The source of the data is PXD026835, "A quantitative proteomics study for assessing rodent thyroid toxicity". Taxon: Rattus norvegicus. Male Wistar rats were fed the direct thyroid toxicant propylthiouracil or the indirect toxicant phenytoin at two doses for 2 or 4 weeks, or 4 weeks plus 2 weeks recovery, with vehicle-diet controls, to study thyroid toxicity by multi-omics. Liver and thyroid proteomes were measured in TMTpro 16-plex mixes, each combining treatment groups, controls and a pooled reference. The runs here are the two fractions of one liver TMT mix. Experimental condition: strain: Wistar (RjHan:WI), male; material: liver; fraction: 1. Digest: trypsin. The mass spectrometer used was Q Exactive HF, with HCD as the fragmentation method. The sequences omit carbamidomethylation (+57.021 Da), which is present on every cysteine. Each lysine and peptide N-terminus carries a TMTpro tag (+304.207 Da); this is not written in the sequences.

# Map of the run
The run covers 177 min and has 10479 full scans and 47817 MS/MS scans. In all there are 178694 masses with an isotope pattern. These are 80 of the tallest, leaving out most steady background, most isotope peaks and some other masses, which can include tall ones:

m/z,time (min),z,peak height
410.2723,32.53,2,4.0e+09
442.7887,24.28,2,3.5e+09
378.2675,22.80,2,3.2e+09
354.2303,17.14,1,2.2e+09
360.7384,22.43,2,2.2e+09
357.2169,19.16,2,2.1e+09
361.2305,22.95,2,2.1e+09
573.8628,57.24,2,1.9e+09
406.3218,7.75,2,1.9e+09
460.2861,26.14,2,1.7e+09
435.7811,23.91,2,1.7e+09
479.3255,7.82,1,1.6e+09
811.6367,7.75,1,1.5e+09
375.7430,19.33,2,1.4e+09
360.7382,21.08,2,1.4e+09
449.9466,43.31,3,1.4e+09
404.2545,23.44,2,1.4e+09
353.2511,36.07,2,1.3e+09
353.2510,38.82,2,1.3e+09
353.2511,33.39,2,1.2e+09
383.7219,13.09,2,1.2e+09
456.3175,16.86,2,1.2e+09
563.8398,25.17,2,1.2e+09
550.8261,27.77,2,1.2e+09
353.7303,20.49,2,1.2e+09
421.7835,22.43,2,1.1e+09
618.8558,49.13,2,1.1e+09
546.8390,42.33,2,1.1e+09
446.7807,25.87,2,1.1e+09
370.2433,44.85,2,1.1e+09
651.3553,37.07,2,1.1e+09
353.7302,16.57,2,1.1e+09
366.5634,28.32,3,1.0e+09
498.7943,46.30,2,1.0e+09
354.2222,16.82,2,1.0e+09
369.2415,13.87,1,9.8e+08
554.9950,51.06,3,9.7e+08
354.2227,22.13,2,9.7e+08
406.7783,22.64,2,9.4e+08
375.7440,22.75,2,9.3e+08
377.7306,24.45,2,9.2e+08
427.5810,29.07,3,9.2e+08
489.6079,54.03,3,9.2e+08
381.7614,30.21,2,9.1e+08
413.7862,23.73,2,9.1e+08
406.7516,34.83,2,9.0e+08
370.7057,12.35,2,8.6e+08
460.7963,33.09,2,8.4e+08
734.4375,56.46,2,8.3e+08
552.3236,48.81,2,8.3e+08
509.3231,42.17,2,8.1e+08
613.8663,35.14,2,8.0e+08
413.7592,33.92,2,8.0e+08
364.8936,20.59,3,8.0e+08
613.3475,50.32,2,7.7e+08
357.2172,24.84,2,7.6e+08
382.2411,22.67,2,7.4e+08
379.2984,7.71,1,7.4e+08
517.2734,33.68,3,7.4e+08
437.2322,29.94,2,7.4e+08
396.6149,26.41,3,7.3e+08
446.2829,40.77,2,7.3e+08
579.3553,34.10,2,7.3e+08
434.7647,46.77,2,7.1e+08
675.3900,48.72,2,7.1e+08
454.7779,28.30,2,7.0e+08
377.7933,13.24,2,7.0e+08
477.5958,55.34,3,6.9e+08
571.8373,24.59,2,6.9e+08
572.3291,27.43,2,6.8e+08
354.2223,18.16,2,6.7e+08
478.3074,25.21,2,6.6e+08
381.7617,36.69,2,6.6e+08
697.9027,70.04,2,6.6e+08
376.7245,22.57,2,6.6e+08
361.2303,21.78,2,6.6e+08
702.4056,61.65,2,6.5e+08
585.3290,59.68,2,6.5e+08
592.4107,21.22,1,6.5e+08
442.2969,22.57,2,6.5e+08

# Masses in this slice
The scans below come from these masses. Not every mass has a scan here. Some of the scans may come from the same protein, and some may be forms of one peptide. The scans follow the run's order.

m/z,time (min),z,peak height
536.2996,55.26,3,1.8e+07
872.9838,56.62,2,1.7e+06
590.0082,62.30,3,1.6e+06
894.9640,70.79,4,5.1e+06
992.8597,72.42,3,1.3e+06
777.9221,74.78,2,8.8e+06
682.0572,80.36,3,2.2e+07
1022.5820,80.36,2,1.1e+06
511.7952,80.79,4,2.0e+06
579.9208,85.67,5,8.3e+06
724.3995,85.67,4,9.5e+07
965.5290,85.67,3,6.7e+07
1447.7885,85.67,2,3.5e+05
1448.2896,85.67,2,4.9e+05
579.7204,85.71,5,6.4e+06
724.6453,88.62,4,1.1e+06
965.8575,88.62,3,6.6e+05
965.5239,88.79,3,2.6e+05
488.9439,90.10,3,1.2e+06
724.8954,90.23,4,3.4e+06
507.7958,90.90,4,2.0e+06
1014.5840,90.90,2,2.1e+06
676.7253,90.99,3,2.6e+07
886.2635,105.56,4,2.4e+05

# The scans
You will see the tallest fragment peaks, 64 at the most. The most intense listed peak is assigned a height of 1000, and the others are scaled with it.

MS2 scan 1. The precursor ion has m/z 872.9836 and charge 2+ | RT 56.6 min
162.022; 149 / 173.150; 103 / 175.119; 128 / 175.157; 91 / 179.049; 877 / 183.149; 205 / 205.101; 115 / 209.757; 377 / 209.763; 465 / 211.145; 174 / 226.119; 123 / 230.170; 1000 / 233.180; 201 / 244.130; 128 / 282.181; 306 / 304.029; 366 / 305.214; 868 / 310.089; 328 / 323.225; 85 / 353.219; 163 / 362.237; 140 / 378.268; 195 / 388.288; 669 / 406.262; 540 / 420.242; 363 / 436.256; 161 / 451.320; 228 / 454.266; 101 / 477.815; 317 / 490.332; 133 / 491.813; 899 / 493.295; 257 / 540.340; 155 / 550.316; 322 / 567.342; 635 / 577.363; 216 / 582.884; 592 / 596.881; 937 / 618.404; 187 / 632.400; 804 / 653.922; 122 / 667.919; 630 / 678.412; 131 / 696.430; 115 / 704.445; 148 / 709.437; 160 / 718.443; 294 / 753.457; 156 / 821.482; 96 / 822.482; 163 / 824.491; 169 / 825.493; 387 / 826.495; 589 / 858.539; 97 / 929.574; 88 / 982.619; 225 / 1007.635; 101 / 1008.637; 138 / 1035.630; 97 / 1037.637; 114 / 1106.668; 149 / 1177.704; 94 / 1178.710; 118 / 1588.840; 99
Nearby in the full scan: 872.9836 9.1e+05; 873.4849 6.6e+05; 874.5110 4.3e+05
Assigned peaks: y1 (179.049), int(AAT-18) (226.119), int(AAT) (244.130), int(PIA) (282.181), cleaved tag (305.214), y2 (310.089), int(PIAA) (353.219), a1 (378.268), b1 (406.262), int(PIAAT) (454.266), b2 (493.295), b5^2+ (540.340), b3 (550.316), int(SGK) (577.363), b6^2+ (596.881), b7^2+ (632.400), b8^2+ (667.919), b9-18^2+ (709.437), b9^2+ (718.443), b4 (982.619)
Likeliest peptide: TSGKPIAATMC (almost certain, 99%)
Source protein: Betaine--homocysteine S-methyltransferase 1 (Bhmt, O09171)

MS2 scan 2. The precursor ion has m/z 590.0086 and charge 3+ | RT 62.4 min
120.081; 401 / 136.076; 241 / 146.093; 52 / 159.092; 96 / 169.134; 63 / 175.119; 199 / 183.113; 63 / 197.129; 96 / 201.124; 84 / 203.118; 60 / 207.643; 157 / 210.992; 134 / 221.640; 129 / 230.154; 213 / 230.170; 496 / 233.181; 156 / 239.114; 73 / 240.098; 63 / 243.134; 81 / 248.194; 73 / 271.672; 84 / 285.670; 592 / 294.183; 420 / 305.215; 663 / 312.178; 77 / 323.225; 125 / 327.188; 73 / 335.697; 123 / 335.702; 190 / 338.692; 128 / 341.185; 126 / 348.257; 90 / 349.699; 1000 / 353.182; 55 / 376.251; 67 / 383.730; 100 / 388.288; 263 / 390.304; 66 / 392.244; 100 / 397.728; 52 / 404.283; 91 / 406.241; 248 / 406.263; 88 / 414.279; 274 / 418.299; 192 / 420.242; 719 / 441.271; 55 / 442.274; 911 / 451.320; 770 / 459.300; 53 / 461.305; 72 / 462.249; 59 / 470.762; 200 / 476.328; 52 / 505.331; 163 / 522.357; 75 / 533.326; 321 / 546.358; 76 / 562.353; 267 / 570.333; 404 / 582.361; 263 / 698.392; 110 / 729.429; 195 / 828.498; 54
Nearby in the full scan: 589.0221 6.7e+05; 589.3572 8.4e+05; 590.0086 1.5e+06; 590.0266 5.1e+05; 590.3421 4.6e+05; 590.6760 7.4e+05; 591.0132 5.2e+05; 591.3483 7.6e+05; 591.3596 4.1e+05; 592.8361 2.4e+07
Assigned peaks: immonium F (120.081), b1^2+ (221.640), int(LE) (243.134), b2^2+ (285.670), cleaved tag (305.215), b3-17^2+ (341.185), b3^2+ (349.699), b4-17^2+ (397.728), b4^2+ (406.241), a1 (414.279), b1 (442.274), y1 (451.320), b5-17^2+ (462.249), b5^2+ (470.762), b2 (570.333), y2 (582.361), b3 (698.392), y3 (729.429), y4 (828.498)
Likeliest peptide: HQQLEVFMK (almost certain, 99%)
Source protein: Betaine--homocysteine S-methyltransferase 1 (Bhmt, O09171)

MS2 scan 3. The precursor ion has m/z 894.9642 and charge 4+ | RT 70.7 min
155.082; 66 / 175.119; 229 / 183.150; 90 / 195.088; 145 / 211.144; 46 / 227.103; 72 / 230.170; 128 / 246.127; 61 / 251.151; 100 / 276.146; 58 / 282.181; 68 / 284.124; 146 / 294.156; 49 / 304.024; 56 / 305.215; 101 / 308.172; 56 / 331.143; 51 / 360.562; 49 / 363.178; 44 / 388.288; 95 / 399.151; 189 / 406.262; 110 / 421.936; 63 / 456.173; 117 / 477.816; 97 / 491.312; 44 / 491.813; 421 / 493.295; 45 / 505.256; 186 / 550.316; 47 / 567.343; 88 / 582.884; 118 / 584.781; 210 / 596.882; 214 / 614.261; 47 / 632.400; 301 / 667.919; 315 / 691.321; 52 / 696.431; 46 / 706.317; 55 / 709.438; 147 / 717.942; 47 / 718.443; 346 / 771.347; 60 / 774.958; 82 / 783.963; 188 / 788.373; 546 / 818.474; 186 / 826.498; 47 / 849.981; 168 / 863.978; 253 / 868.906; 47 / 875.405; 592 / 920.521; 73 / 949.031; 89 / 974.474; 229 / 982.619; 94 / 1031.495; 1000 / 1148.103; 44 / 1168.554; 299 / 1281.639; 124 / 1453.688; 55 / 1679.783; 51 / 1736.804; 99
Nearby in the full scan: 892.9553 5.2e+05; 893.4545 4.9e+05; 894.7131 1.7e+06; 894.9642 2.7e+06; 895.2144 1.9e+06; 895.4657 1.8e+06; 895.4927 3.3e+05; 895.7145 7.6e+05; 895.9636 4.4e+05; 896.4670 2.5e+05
Assigned peaks: int(GP) (155.082), y1 (175.119), int(PI-28) (183.150), int(HG) (195.088), int(PI) (211.144), int(PE) (227.103), int(LH) (251.151), int(PIA) (282.181), int(GPE) (284.124), int(HGV) (294.156), cleaved tag (305.215), int(LHG) (308.172), int(CIG) (331.143), int(PEGD) (399.151), b1 (406.262), b4^2+ (491.813), b2 (493.295), y4 (505.256), b3 (550.316), y11^2+ (584.781), b6^2+ (596.882), int(PGECAV) (614.261), b7^2+ (632.400), b8^2+ (667.919), y6 (691.321), b9-18^2+ (709.438), b9^2+ (718.443), y7-17 (771.347), b10-18^2+ (774.958), b10^2+ (783.963), y7 (788.373), b11^2+ (863.978), y17^2+ (868.906), y8 (875.405), b12^2+ (920.521), b13^2+ (949.031), y9 (974.474), b4 (982.619), y10 (1031.495), b17^2+ (1148.103), y11 (1168.554), y12 (1281.639), y14 (1453.688), y16 (1679.783), y17 (1736.804)
Likeliest peptide: TSGKPIAATMCIGPEGDLHGVSPGECAVR via the M+1 peak (almost certain, 99%)
Source protein: Betaine--homocysteine S-methyltransferase 1 (Bhmt, O09171)

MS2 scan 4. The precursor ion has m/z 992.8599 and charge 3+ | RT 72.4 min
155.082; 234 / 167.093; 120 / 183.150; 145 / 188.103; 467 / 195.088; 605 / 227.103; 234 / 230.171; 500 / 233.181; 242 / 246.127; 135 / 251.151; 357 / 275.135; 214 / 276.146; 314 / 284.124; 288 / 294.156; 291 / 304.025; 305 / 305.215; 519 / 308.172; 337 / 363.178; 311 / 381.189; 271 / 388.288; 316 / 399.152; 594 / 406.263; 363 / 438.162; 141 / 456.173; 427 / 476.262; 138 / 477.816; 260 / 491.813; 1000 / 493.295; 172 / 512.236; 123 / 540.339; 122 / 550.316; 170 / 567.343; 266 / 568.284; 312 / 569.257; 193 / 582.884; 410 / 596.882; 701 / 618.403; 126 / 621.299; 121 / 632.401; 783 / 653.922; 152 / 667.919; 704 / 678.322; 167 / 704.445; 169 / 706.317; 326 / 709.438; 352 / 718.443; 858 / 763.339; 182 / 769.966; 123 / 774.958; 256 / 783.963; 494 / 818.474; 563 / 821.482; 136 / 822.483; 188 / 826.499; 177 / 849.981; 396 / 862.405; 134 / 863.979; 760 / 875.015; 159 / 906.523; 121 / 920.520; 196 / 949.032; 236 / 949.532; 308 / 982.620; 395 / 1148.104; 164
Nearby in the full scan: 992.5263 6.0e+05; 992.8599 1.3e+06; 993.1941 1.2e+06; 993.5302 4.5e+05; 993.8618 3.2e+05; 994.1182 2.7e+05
Assigned peaks: y2-18 (155.082), int(GPE) (284.124), cleaved tag (305.215), int(PEGD) (399.152), b1 (406.263), b4^2+ (491.813), b2 (493.295), int(PEGDL) (512.236), b5^2+ (540.339), b3 (550.316), b6^2+ (596.882), b7^2+ (632.401), b8^2+ (667.919), b9-18^2+ (709.438), b9^2+ (718.443), b10-18^2+ (774.958), b10^2+ (783.963), b11^2+ (863.979), b12^2+ (920.520), b13^2+ (949.032), b13^2+ isotope (949.532), b4 (982.620), b17^2+ (1148.104)
Likeliest peptide: TSGKPIAATMCIGPEGDLH(+15.99)GVSPG (less likely, 35%); alternatively TSGKPIAATMCIGPEGDLHGVSP(+15.99)G (less likely, 25%)
Source protein: Betaine--homocysteine S-methyltransferase 1 (Bhmt, O09171), if the peptide is right

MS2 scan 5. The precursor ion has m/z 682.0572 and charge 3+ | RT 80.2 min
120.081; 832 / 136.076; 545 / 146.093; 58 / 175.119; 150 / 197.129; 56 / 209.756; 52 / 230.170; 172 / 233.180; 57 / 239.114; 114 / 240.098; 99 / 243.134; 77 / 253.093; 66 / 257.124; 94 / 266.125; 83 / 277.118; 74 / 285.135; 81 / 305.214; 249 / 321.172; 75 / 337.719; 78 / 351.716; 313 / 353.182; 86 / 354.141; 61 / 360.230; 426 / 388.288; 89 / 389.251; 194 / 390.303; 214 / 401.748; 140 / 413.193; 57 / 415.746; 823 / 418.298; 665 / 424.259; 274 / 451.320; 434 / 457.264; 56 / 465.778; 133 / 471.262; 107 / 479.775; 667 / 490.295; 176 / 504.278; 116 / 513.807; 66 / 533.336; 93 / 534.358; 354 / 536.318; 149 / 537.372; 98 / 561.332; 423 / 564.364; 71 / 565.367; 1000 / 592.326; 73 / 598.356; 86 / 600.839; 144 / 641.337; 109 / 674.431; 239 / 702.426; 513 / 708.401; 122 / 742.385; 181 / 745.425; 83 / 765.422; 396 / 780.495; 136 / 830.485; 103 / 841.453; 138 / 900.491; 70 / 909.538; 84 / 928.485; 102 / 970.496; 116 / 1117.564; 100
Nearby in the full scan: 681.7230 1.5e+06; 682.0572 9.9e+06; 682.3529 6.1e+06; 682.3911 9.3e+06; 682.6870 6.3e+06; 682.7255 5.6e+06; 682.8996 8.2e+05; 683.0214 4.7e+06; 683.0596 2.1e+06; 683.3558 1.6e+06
Assigned peaks: immonium F (120.081), int(LE) (243.134), int(QQ) (257.124), int(HQ) (266.125), int(FH) (285.135), cleaved tag (305.214), b3^2+ (351.716), a1 (390.303), int(FHQ) (413.193), b4^2+ (415.746), b1 (418.298), y1 (451.320), b5-17^2+ (471.262), b5^2+ (479.775), y2-64 (534.358), b6^2+ (536.318), a2 (537.372), b2 (565.367), b7-17^2+ (592.326), y2 (598.356), b7^2+ (600.839), a3 (674.431), b3 (702.426), y3 (745.425), y4-64 (780.495), b4 (830.485), y5-64 (909.538)
Likeliest peptide: IFHQQLEVFM(+15.99)K (almost certain, 99%)
Source protein: Betaine--homocysteine S-methyltransferase 1 (Bhmt, O09171)
Likely co-fragmented peptide: GAGAFGYFEVTHDITR, charge 3, m/z 682.35; its peaks: y1 (175.119), y3 (389.251), b3 (490.295), y4 (504.278), b4 (561.332), y5 (641.337), b5 (708.401), y6 (742.385), b6 (765.422), y7 (841.453), b7 (928.485), y8 (970.496), y9 (1117.564)

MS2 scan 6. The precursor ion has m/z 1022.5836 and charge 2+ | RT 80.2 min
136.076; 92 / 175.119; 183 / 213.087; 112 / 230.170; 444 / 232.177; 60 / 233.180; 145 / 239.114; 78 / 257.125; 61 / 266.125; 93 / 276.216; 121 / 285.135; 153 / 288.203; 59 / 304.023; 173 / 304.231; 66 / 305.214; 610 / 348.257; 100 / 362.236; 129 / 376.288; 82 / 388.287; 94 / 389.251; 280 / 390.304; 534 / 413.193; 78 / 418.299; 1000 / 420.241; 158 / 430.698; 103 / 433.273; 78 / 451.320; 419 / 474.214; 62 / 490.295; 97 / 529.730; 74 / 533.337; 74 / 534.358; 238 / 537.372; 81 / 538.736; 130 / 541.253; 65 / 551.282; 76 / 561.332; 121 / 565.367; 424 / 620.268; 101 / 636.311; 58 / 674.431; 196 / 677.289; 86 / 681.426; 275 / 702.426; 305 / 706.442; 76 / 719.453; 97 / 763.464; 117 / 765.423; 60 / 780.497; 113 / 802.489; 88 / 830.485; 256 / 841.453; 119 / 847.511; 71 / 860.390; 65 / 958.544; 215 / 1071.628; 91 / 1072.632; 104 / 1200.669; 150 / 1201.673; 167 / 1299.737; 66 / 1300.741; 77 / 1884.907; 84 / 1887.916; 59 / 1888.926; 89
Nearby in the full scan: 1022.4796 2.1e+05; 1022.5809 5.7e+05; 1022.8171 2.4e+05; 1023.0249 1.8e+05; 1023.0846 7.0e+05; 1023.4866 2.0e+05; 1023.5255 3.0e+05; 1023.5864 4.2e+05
The same neutral mass as scan 5, at another charge and at about the same time. Recurring here: that scan's b1, b2, b3, b4 and y1.
Assigned peaks: cleaved tag (305.214), a1 (390.304), int(FHQ) (413.193), b1 (418.299), y1 (451.320), y2-64 (534.358), a2 (537.372), int(FHQQ) (541.253), b2 (565.367), a3 (674.431), y3-64 (681.426), b3 (702.426), y4-64 (780.497), a4 (802.489), b4 (830.485), b5 (958.544), b6 (1071.628), b6 isotope (1072.632), b7 (1200.669), b7 isotope (1201.673), b8 (1299.737), b8 isotope (1300.741)
Likeliest peptide: IFHQQLEVFM(+15.99)K (almost certain, 99%)
Source protein: Betaine--homocysteine S-methyltransferase 1 (Bhmt, O09171)
Likely co-fragmented peptide: GAGAFGYFEVTHDITR, charge 2, m/z 1023.03; its peaks: y1 (175.119), y3 (389.251), b2 (433.273), b3 (490.295), b4 (561.332), b6 (765.423), y7 (841.453)

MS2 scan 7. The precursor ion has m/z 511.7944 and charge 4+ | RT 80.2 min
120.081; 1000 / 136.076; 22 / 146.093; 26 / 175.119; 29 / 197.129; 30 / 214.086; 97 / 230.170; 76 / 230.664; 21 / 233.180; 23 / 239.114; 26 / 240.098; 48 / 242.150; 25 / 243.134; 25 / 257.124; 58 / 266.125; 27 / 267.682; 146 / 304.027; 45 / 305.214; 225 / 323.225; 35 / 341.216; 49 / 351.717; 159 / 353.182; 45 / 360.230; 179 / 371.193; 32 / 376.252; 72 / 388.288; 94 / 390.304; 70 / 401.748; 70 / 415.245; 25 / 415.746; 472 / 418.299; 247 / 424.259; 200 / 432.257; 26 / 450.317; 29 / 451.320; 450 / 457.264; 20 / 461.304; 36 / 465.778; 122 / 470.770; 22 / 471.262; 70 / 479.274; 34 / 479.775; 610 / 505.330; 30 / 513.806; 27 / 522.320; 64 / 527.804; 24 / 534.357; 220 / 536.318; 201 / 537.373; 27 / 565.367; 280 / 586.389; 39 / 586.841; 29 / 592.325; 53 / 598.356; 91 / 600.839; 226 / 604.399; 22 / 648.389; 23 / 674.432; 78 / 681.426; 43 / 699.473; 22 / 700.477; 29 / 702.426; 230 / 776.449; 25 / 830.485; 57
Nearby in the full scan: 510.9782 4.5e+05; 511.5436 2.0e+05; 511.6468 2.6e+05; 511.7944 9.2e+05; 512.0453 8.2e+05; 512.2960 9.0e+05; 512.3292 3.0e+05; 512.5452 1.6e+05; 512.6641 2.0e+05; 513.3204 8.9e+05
The same neutral mass as scan 5, in a different charge state and at about the same time. Shared peaks include that scan's b3^2+, b4, b4^2+, b5^2+, b6^2+, b7^2+, y1 and y2.
Assigned peaks: immonium F (120.081), int(QL) (242.150), int(LE) (243.134), int(QQ) (257.124), int(HQ) (266.125), cleaved tag (305.214), b3^2+ (351.717), int(QLE-18) (353.182), int(QLE) (371.193), a1 (390.304), b4^2+ (415.746), b1 (418.299), y1 (451.320), b5-18^2+ (470.770), b5-17^2+ (471.262), b5^2+ (479.775), b6-17^2+ (527.804), y2-64 (534.357), b6^2+ (536.318), a2 (537.373), b2 (565.367), b7-17^2+ (592.325), y2 (598.356), b7^2+ (600.839), a3 (674.432), y3-64 (681.426), b3 (702.426), b4 (830.485)
Likeliest peptide: IFHQQLEVFM(+15.99)K (almost certain, 99%)
Source protein: Betaine--homocysteine S-methyltransferase 1 (Bhmt, O09171)

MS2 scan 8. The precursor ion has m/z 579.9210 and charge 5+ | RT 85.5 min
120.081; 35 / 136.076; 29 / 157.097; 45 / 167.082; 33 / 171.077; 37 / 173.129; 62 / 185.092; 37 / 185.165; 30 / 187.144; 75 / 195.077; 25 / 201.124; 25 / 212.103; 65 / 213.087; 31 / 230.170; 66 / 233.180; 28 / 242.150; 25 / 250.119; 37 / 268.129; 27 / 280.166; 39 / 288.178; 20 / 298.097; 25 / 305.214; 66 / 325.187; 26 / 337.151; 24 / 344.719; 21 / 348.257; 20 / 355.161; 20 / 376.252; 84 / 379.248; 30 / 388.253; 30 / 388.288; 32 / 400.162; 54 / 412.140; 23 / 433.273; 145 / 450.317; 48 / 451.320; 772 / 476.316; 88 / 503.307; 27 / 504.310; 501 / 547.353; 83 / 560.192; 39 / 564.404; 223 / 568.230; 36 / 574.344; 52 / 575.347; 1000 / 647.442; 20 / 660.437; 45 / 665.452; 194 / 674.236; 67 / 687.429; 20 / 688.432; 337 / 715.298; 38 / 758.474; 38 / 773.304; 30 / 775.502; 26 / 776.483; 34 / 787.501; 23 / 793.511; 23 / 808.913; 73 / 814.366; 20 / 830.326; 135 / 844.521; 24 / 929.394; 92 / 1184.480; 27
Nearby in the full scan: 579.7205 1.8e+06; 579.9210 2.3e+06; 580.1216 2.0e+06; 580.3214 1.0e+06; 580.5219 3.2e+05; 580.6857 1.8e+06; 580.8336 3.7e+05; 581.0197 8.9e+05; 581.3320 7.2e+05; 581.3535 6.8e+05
Assigned peaks: immonium F (120.081), int(VG) (157.097), int(PS-18) (167.082), int(SL-28) (173.129), int(PS) (185.092), int(SL) (201.124), int(DP) (213.087), int(LQ) (242.150), int(CH) (298.097), cleaved tag (305.214), a1 (348.257), b1 (376.252), y4-18^2+ (388.253), int(HFD) (400.162), int(NCH) (412.140), b2 (433.273), y1 (451.320), a3 (476.316), b3 (504.310), a4 (547.353), int(CHFD) (560.192), y2 (564.404), b4 (575.347), y3-18 (647.442), a5 (660.437), y3 (665.452), b5 (688.432), y4-18 (775.502), y4-17 (776.483), b6 (787.501), y4 (793.511), b13^2+ (808.913), b7 (844.521)
Likeliest peptide: AGAAIVGVNCHFDPSTSLQTIK via the M+1 peak (almost certain, 99%)
Source protein: Betaine--homocysteine S-methyltransferase 1 (Bhmt, O09171)

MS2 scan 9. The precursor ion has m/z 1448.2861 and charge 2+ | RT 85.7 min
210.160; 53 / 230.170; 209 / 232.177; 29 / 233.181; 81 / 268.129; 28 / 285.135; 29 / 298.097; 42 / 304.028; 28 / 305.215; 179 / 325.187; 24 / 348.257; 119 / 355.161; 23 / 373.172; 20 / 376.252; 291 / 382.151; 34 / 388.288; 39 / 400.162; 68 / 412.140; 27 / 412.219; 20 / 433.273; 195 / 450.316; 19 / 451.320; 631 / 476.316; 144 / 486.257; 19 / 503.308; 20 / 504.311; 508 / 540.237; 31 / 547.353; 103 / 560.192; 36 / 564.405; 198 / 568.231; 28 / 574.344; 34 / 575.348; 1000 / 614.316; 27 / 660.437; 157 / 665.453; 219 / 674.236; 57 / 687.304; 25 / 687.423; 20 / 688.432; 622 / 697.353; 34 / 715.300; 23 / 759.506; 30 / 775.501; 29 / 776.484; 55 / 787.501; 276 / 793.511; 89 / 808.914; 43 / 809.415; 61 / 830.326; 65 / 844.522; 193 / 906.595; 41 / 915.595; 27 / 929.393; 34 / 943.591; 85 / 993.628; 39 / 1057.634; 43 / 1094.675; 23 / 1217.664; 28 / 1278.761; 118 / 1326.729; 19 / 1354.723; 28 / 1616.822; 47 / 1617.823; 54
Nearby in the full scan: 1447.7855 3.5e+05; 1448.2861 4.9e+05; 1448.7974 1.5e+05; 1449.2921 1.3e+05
Assigned peaks: int(HF) (285.135), int(CH) (298.097), cleaved tag (305.215), a1 (348.257), int(PSTS) (373.172), b1 (376.252), int(HFD) (400.162), int(NCH) (412.140), b2 (433.273), y1 (451.320), a3 (476.316), int(PSTSL) (486.257), b3 (504.311), a4 (547.353), int(CHFD) (560.192), y2 (564.405), b4 (575.348), int(PSTSLQ) (614.316), a5 (660.437), y3 (665.453), b5 (688.432), a6 (759.506), y4-18 (775.501), y4-17 (776.484), b6 (787.501), y4 (793.511), b13^2+ (808.914), b13^2+ isotope (809.415), b7 (844.522), y5 (906.595), a8 (915.595), b8 (943.591), y6 (993.628), b9 (1057.634), y7 (1094.675), b10 (1217.664), y9 (1278.761), a11 (1326.729), b11 (1354.723), b13 (1616.822), b13 isotope (1617.823)
Likeliest peptide: AGAAIVGVNCHFDPSTSLQTIK via the M+1 peak (almost certain, 99%)
Source protein: Betaine--homocysteine S-methyltransferase 1 (Bhmt, O09171)

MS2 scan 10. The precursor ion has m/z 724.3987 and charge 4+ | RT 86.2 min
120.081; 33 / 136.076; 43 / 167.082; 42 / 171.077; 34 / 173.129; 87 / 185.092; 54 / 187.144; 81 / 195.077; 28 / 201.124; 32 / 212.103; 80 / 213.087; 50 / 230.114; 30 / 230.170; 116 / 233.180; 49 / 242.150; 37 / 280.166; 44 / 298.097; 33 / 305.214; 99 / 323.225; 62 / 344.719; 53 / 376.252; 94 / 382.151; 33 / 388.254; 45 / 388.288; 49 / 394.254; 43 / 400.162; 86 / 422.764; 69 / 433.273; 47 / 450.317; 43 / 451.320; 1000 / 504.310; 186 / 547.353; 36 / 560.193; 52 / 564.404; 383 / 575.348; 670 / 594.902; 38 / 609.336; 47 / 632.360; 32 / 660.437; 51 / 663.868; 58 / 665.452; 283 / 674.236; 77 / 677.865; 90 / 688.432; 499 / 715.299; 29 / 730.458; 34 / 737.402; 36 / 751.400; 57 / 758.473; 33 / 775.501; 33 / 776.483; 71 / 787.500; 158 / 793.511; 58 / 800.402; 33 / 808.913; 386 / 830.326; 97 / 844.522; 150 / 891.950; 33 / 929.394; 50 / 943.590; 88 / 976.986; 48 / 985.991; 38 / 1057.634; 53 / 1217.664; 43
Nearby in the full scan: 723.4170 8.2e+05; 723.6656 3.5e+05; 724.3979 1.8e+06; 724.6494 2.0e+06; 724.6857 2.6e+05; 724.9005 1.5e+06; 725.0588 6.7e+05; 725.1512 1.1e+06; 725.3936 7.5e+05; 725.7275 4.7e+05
Assigned peaks: immonium F (120.081), int(PS-18) (167.082), int(SL-28) (173.129), int(PS) (185.092), int(SL) (201.124), int(QT-18) (212.103), int(DP) (213.087), int(QT) (230.114), int(LQ) (242.150), int(CH) (298.097), cleaved tag (305.214), b1 (376.252), y4-18^2+ (388.254), int(HFD) (400.162), b2 (433.273), y1 (451.320), b3 (504.310), a4 (547.353), int(CHFD) (560.193), y2 (564.404), b4 (575.348), a5 (660.437), y3 (665.452), b11^2+ (677.865), b5 (688.432), b12^2+ (751.400), y4-18 (775.501), y4-17 (776.483), b6 (787.500), y4 (793.511), b13-17^2+ (800.402), b13^2+ (808.913), b7 (844.522), b15-18^2+ (891.950), b8 (943.590), b17-18^2+ (985.991), b9 (1057.634), b10 (1217.664)
Likeliest peptide: AGAAIVGVNCHFDPSTSLQTIK (almost certain, 99%)
Source protein: Betaine--homocysteine S-methyltransferase 1 (Bhmt, O09171)

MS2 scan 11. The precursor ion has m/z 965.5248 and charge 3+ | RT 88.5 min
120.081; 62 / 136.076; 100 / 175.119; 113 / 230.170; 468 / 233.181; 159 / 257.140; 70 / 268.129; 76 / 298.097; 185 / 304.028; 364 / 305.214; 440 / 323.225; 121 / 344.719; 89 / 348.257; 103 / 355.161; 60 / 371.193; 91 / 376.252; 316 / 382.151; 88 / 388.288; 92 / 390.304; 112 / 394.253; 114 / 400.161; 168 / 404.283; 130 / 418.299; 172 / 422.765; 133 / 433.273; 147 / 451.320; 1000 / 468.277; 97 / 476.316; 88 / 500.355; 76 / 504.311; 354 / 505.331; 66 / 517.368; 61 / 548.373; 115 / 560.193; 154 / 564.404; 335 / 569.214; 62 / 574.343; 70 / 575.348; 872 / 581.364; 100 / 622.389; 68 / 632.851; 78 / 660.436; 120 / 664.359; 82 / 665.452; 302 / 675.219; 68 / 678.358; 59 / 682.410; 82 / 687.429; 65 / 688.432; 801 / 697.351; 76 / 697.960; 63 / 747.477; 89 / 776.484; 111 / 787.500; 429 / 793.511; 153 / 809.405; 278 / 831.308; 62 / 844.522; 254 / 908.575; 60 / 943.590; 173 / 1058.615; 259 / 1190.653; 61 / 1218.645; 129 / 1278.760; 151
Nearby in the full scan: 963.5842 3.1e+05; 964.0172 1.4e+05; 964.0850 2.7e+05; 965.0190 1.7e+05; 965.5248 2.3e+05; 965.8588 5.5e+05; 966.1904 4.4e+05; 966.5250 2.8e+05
Same neutral mass as scan 10, at another charge, but 2 min later. The peaks in common include that scan's b5, b6, b7, b8, y1, y2, y3 and y4.
Assigned peaks: immonium F (120.081), int(CH) (298.097), cleaved tag (305.214), a1 (348.257), b1 (376.252), int(HFD) (400.161), b2 (433.273), y1 (451.320), a3 (476.316), b3 (504.311), int(CHFD) (560.193), y2 (564.404), b4 (575.348), a5 (660.436), y3 (665.452), b5 (688.432), y4-17 (776.484), b6 (787.500), y4 (793.511), b7 (844.522), b8 (943.590), y9 (1278.760)
Likeliest peptide: AGAAIVGVNCHFDPSTSLQTIK (almost certain, 99%)
Source protein: Betaine--homocysteine S-methyltransferase 1 (Bhmt, O09171)

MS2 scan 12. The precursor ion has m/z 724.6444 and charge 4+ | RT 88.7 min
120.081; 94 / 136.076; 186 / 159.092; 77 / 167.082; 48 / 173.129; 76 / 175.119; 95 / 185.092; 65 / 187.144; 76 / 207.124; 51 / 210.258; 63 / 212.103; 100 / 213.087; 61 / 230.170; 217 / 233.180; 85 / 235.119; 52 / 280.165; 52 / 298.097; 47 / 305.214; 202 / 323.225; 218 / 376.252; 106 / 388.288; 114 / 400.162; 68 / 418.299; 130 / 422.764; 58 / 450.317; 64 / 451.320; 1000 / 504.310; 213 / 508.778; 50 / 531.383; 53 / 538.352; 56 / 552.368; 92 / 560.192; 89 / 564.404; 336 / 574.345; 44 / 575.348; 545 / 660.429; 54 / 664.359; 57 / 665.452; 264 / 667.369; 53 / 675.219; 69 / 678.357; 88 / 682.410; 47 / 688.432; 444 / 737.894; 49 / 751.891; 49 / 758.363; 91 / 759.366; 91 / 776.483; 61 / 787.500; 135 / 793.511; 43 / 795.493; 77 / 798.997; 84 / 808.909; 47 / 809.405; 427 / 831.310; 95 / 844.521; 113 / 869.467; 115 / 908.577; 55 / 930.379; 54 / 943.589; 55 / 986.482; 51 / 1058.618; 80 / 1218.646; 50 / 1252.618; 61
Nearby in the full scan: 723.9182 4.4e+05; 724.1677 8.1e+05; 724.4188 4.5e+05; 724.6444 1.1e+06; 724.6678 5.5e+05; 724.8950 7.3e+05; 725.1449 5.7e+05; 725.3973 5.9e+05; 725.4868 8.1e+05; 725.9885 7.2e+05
Compared with scan 10, the neutral mass is about 0.98 Da heavier. The peaks in common include scan 10's b5, b6, b7, b8, y1, y2, y3 and y4. Moved by the same mass, divided by the ion's charge: scan 10's b9 to 1058.618, b10 to 1218.646, b11^2+ to 678.357, b12^2+ to 751.891, b13^2+ to 809.405.
Assigned peaks: immonium F (120.081), int(PS-18) (167.082), int(PS) (185.092), int(DP) (213.087), int(CH) (298.097), cleaved tag (305.214), b1 (376.252), int(HFD) (400.162), y1 (451.320), b3 (504.310), int(N(+0.98)CHF) (560.192), y2 (564.404), b4 (575.348), y3 (665.452), b11^2+ (678.357), b5 (688.432), b12^2+ (751.891), y4-17 (776.483), b6 (787.500), y4 (793.511), b13^2+ (809.405), b7 (844.521), b8 (943.589), b17-18^2+ (986.482), b9 (1058.618), b10 (1218.646)
Likeliest peptide: AGAAIVGVN(+0.98)CHFDPSTSLQTIK (almost certain, 99%)
Source protein: Betaine--homocysteine S-methyltransferase 1 (Bhmt, O09171)

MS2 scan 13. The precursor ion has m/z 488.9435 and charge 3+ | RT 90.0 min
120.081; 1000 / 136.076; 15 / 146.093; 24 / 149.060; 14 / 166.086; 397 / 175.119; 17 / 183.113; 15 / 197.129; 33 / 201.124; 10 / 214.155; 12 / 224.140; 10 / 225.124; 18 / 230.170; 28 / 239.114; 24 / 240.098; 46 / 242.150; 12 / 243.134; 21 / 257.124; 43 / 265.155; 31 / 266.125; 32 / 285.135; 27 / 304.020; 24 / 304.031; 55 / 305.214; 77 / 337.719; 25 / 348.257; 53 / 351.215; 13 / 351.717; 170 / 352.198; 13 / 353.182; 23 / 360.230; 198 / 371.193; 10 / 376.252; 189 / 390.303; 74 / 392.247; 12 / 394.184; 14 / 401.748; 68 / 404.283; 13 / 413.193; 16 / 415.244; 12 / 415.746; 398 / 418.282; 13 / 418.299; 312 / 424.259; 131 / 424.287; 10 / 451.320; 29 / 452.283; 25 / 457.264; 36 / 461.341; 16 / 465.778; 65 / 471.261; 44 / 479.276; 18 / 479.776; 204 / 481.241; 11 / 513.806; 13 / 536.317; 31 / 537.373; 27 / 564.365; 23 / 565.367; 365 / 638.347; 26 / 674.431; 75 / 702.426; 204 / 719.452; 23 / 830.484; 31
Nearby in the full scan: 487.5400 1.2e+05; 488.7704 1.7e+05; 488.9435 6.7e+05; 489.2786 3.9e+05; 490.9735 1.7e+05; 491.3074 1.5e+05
Against scan 7, the neutral mass is about 579.34 Da lighter. Shared peaks include that scan's b1, b2, b3, b3^2+, b4, b4^2+, b5^2+ and b6^2+.
Assigned peaks: immonium F (120.081), y1 (166.086), int(QL-28) (214.155), int(LE-18) (225.124), int(QL) (242.150), int(LE) (243.134), int(QQ) (257.124), y2 (265.155), int(HQ) (266.125), int(FH) (285.135), cleaved tag (305.214), b3^2+ (351.717), int(QLE-18) (353.182), int(QLE) (371.193), a1 (390.303), int(HQQ) (394.184), int(FHQ) (413.193), b4^2+ (415.746), b1 (418.299), b5-17^2+ (471.261), b5^2+ (479.776), b6^2+ (536.317), a2 (537.373), b2 (565.367), a3 (674.431), b3 (702.426), b4 (830.484)
Likeliest peptide: IFHQQLEVF (almost certain, 99%)
Source protein: Betaine--homocysteine S-methyltransferase 1 (Bhmt, O09171)

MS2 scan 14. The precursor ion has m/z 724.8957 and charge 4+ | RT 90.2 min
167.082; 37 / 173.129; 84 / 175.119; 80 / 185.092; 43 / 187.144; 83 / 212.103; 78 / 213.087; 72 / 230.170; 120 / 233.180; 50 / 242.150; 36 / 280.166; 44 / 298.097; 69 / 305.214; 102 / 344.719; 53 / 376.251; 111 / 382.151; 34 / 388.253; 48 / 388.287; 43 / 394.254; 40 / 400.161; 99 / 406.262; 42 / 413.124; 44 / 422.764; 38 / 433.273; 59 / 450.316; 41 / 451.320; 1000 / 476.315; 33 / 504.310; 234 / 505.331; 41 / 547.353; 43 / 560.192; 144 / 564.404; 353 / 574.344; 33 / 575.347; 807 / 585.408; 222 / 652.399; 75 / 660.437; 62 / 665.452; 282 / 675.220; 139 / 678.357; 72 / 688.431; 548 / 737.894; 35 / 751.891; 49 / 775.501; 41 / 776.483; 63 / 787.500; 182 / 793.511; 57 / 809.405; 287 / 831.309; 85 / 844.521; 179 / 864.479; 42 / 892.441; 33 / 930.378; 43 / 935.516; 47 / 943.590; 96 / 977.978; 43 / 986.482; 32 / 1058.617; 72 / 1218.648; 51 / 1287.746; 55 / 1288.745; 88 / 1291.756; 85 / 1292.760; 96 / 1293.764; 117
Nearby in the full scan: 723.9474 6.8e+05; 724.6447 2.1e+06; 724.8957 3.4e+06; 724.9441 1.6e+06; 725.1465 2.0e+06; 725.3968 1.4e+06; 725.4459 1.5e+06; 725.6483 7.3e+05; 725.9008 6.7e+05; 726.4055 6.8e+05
Assigned peaks: int(PS-18) (167.082), int(PS) (185.092), int(DP) (213.087), int(LQ) (242.150), int(CH) (298.097), cleaved tag (305.214), b1 (376.251), y4-18^2+ (388.253), int(HFD) (400.161), int(N(+0.98)CH) (413.124), b2 (433.273), y1 (451.320), a3 (476.315), b3 (504.310), a4 (547.353), int(N(+0.98)CHF) (560.192), y2 (564.404), b4 (575.347), a5 (660.437), y3 (665.452), b11^2+ (678.357), b5 (688.431), b12^2+ (751.891), y4-18 (775.501), y4-17 (776.483), b6 (787.500), y4 (793.511), b13^2+ (809.405), b7 (844.521), b15-18^2+ (892.441), b8 (943.590), b17-18^2+ (986.482), b9 (1058.617), b10 (1218.648)
Likeliest peptide: AGAAIVGVN(+0.98)CHFDPSTSLQTIK via the M+1 peak (highly likely, 90%)
Source protein: Betaine--homocysteine S-methyltransferase 1 (Bhmt, O09171)

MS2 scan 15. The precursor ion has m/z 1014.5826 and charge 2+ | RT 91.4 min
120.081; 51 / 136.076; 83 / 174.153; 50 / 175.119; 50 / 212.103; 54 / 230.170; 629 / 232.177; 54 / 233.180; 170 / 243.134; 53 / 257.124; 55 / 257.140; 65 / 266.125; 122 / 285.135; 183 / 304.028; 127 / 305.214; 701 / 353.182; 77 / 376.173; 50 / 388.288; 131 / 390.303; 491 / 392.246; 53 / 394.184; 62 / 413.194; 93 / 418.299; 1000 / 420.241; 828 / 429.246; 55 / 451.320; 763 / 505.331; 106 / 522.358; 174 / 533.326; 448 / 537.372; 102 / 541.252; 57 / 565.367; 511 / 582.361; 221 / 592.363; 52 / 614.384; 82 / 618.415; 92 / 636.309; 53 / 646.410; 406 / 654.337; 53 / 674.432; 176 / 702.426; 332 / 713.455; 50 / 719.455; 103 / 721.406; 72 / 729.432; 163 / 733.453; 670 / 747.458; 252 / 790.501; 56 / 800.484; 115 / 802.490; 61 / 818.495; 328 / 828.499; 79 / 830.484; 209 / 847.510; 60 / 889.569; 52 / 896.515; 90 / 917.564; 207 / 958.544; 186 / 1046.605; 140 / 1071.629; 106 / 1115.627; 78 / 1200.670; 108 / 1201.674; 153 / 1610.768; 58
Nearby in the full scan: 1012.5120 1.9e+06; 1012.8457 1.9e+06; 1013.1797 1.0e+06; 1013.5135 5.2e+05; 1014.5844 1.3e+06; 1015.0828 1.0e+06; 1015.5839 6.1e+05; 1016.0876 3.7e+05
Relative to scan 7, this peptide measures about 16.00 Da lighter. The peaks in common include that scan's b1, b2, b3, b4 and y1. Shifted by that mass: scan 7's y2 to 582.361.
Assigned peaks: immonium F (120.081), cleaved tag (305.214), a1 (390.303), int(HQQ) (394.184), int(FHQ) (413.194), b1 (418.299), y1 (451.320), a2 (537.372), int(FHQQ) (541.252), b2 (565.367), y2 (582.361), a3 (674.432), b3 (702.426), y3 (729.432), a4 (802.490), y4 (828.499), b4 (830.484), b5 (958.544), b6 (1071.629), b7 (1200.670), b7 isotope (1201.674)
Likeliest peptide: IFHQQLEVFMK (almost certain, 99%)
Source protein: Betaine--homocysteine S-methyltransferase 1 (Bhmt, O09171)

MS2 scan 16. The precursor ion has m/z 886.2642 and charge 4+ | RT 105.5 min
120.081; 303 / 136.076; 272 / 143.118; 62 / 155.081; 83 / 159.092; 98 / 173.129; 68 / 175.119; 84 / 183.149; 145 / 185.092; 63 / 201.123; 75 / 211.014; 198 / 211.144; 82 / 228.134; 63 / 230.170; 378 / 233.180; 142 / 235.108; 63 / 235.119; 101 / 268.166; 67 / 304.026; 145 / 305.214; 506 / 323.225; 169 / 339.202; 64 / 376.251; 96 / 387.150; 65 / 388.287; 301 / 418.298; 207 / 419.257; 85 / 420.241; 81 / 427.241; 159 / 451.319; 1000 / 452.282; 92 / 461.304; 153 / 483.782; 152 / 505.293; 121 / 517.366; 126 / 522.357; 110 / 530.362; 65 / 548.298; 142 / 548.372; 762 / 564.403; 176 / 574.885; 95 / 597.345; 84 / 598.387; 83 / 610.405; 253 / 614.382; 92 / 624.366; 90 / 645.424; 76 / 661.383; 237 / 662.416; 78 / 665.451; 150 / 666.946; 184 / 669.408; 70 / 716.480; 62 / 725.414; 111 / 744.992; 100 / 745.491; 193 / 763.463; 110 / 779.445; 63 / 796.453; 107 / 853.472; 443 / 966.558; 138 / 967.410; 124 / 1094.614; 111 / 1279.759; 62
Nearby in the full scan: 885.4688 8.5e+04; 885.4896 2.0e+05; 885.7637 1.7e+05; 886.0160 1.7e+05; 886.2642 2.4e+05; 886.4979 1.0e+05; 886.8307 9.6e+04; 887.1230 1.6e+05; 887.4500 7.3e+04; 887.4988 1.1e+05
Assigned peaks: immonium F (120.081), cleaved tag (305.214), b1 (418.298), y1 (451.319), b2 (517.366), b5-18^2+ (530.362), y2 (564.403), b6^2+ (574.885), b7^2+ (610.405), y3 (665.451), b8^2+ (666.946), b9^2+ (716.480), b10^2+ (744.992), b10^2+ isotope (745.491)
Likeliest peptide: LVKAGAAIVGVNCHFDPSTSLQTIK via the M+3 peak (highly likely, 90%)
Source protein: Betaine--homocysteine S-methyltransferase 1 (Bhmt, O09171)

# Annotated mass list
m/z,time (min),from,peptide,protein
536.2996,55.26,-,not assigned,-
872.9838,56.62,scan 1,TSGKPIAATMC,Bhmt
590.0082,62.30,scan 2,HQQLEVFMK,Bhmt
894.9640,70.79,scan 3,TSGKPIAATMCIGPEGDLHGVSPGECAVR via the M+1 peak,Bhmt
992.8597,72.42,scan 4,TSGKPIAATMCIGPEGDLH(+15.99)GVSPG (only a guess),"Bhmt, if the peptide is right"
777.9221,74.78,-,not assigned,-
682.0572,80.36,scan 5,IFHQQLEVFM(+15.99)K,Bhmt
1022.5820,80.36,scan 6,IFHQQLEVFM(+15.99)K,Bhmt
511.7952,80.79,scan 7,IFHQQLEVFM(+15.99)K,Bhmt
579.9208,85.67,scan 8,AGAAIVGVNCHFDPSTSLQTIK via the M+1 peak,Bhmt
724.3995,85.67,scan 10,AGAAIVGVNCHFDPSTSLQTIK,Bhmt
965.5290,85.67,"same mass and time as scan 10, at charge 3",AGAAIVGVNCHFDPSTSLQTIK,Bhmt
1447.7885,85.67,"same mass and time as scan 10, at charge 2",AGAAIVGVNCHFDPSTSLQTIK,Bhmt
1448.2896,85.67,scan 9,AGAAIVGVNCHFDPSTSLQTIK via the M+1 peak,Bhmt
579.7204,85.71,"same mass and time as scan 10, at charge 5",AGAAIVGVNCHFDPSTSLQTIK,Bhmt
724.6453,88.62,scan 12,AGAAIVGVN(+0.98)CHFDPSTSLQTIK,Bhmt
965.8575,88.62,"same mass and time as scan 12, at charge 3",AGAAIVGVN(+0.98)CHFDPSTSLQTIK,Bhmt
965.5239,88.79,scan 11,AGAAIVGVNCHFDPSTSLQTIK,Bhmt
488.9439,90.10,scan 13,IFHQQLEVF,Bhmt
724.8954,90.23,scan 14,AGAAIVGVN(+0.98)CHFDPSTSLQTIK via the M+1 peak,Bhmt
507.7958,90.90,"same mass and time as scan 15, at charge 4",IFHQQLEVFMK,Bhmt
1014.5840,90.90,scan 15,IFHQQLEVFMK,Bhmt
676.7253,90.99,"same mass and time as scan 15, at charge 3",IFHQQLEVFMK,Bhmt
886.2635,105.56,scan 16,LVKAGAAIVGVNCHFDPSTSLQTIK via the M+3 peak,Bhmt

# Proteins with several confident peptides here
- Scans 1, 2, 3, 5, 6, 7, 8, 9, 10, 11, 12, 13, 14, 15 and 16: 7 peptides of Betaine--homocysteine S-methyltransferase 1 (Bhmt, O09171). These scans cover residues 140-150 and 176-229 of its 407 residues. Scan 4 may belong here too.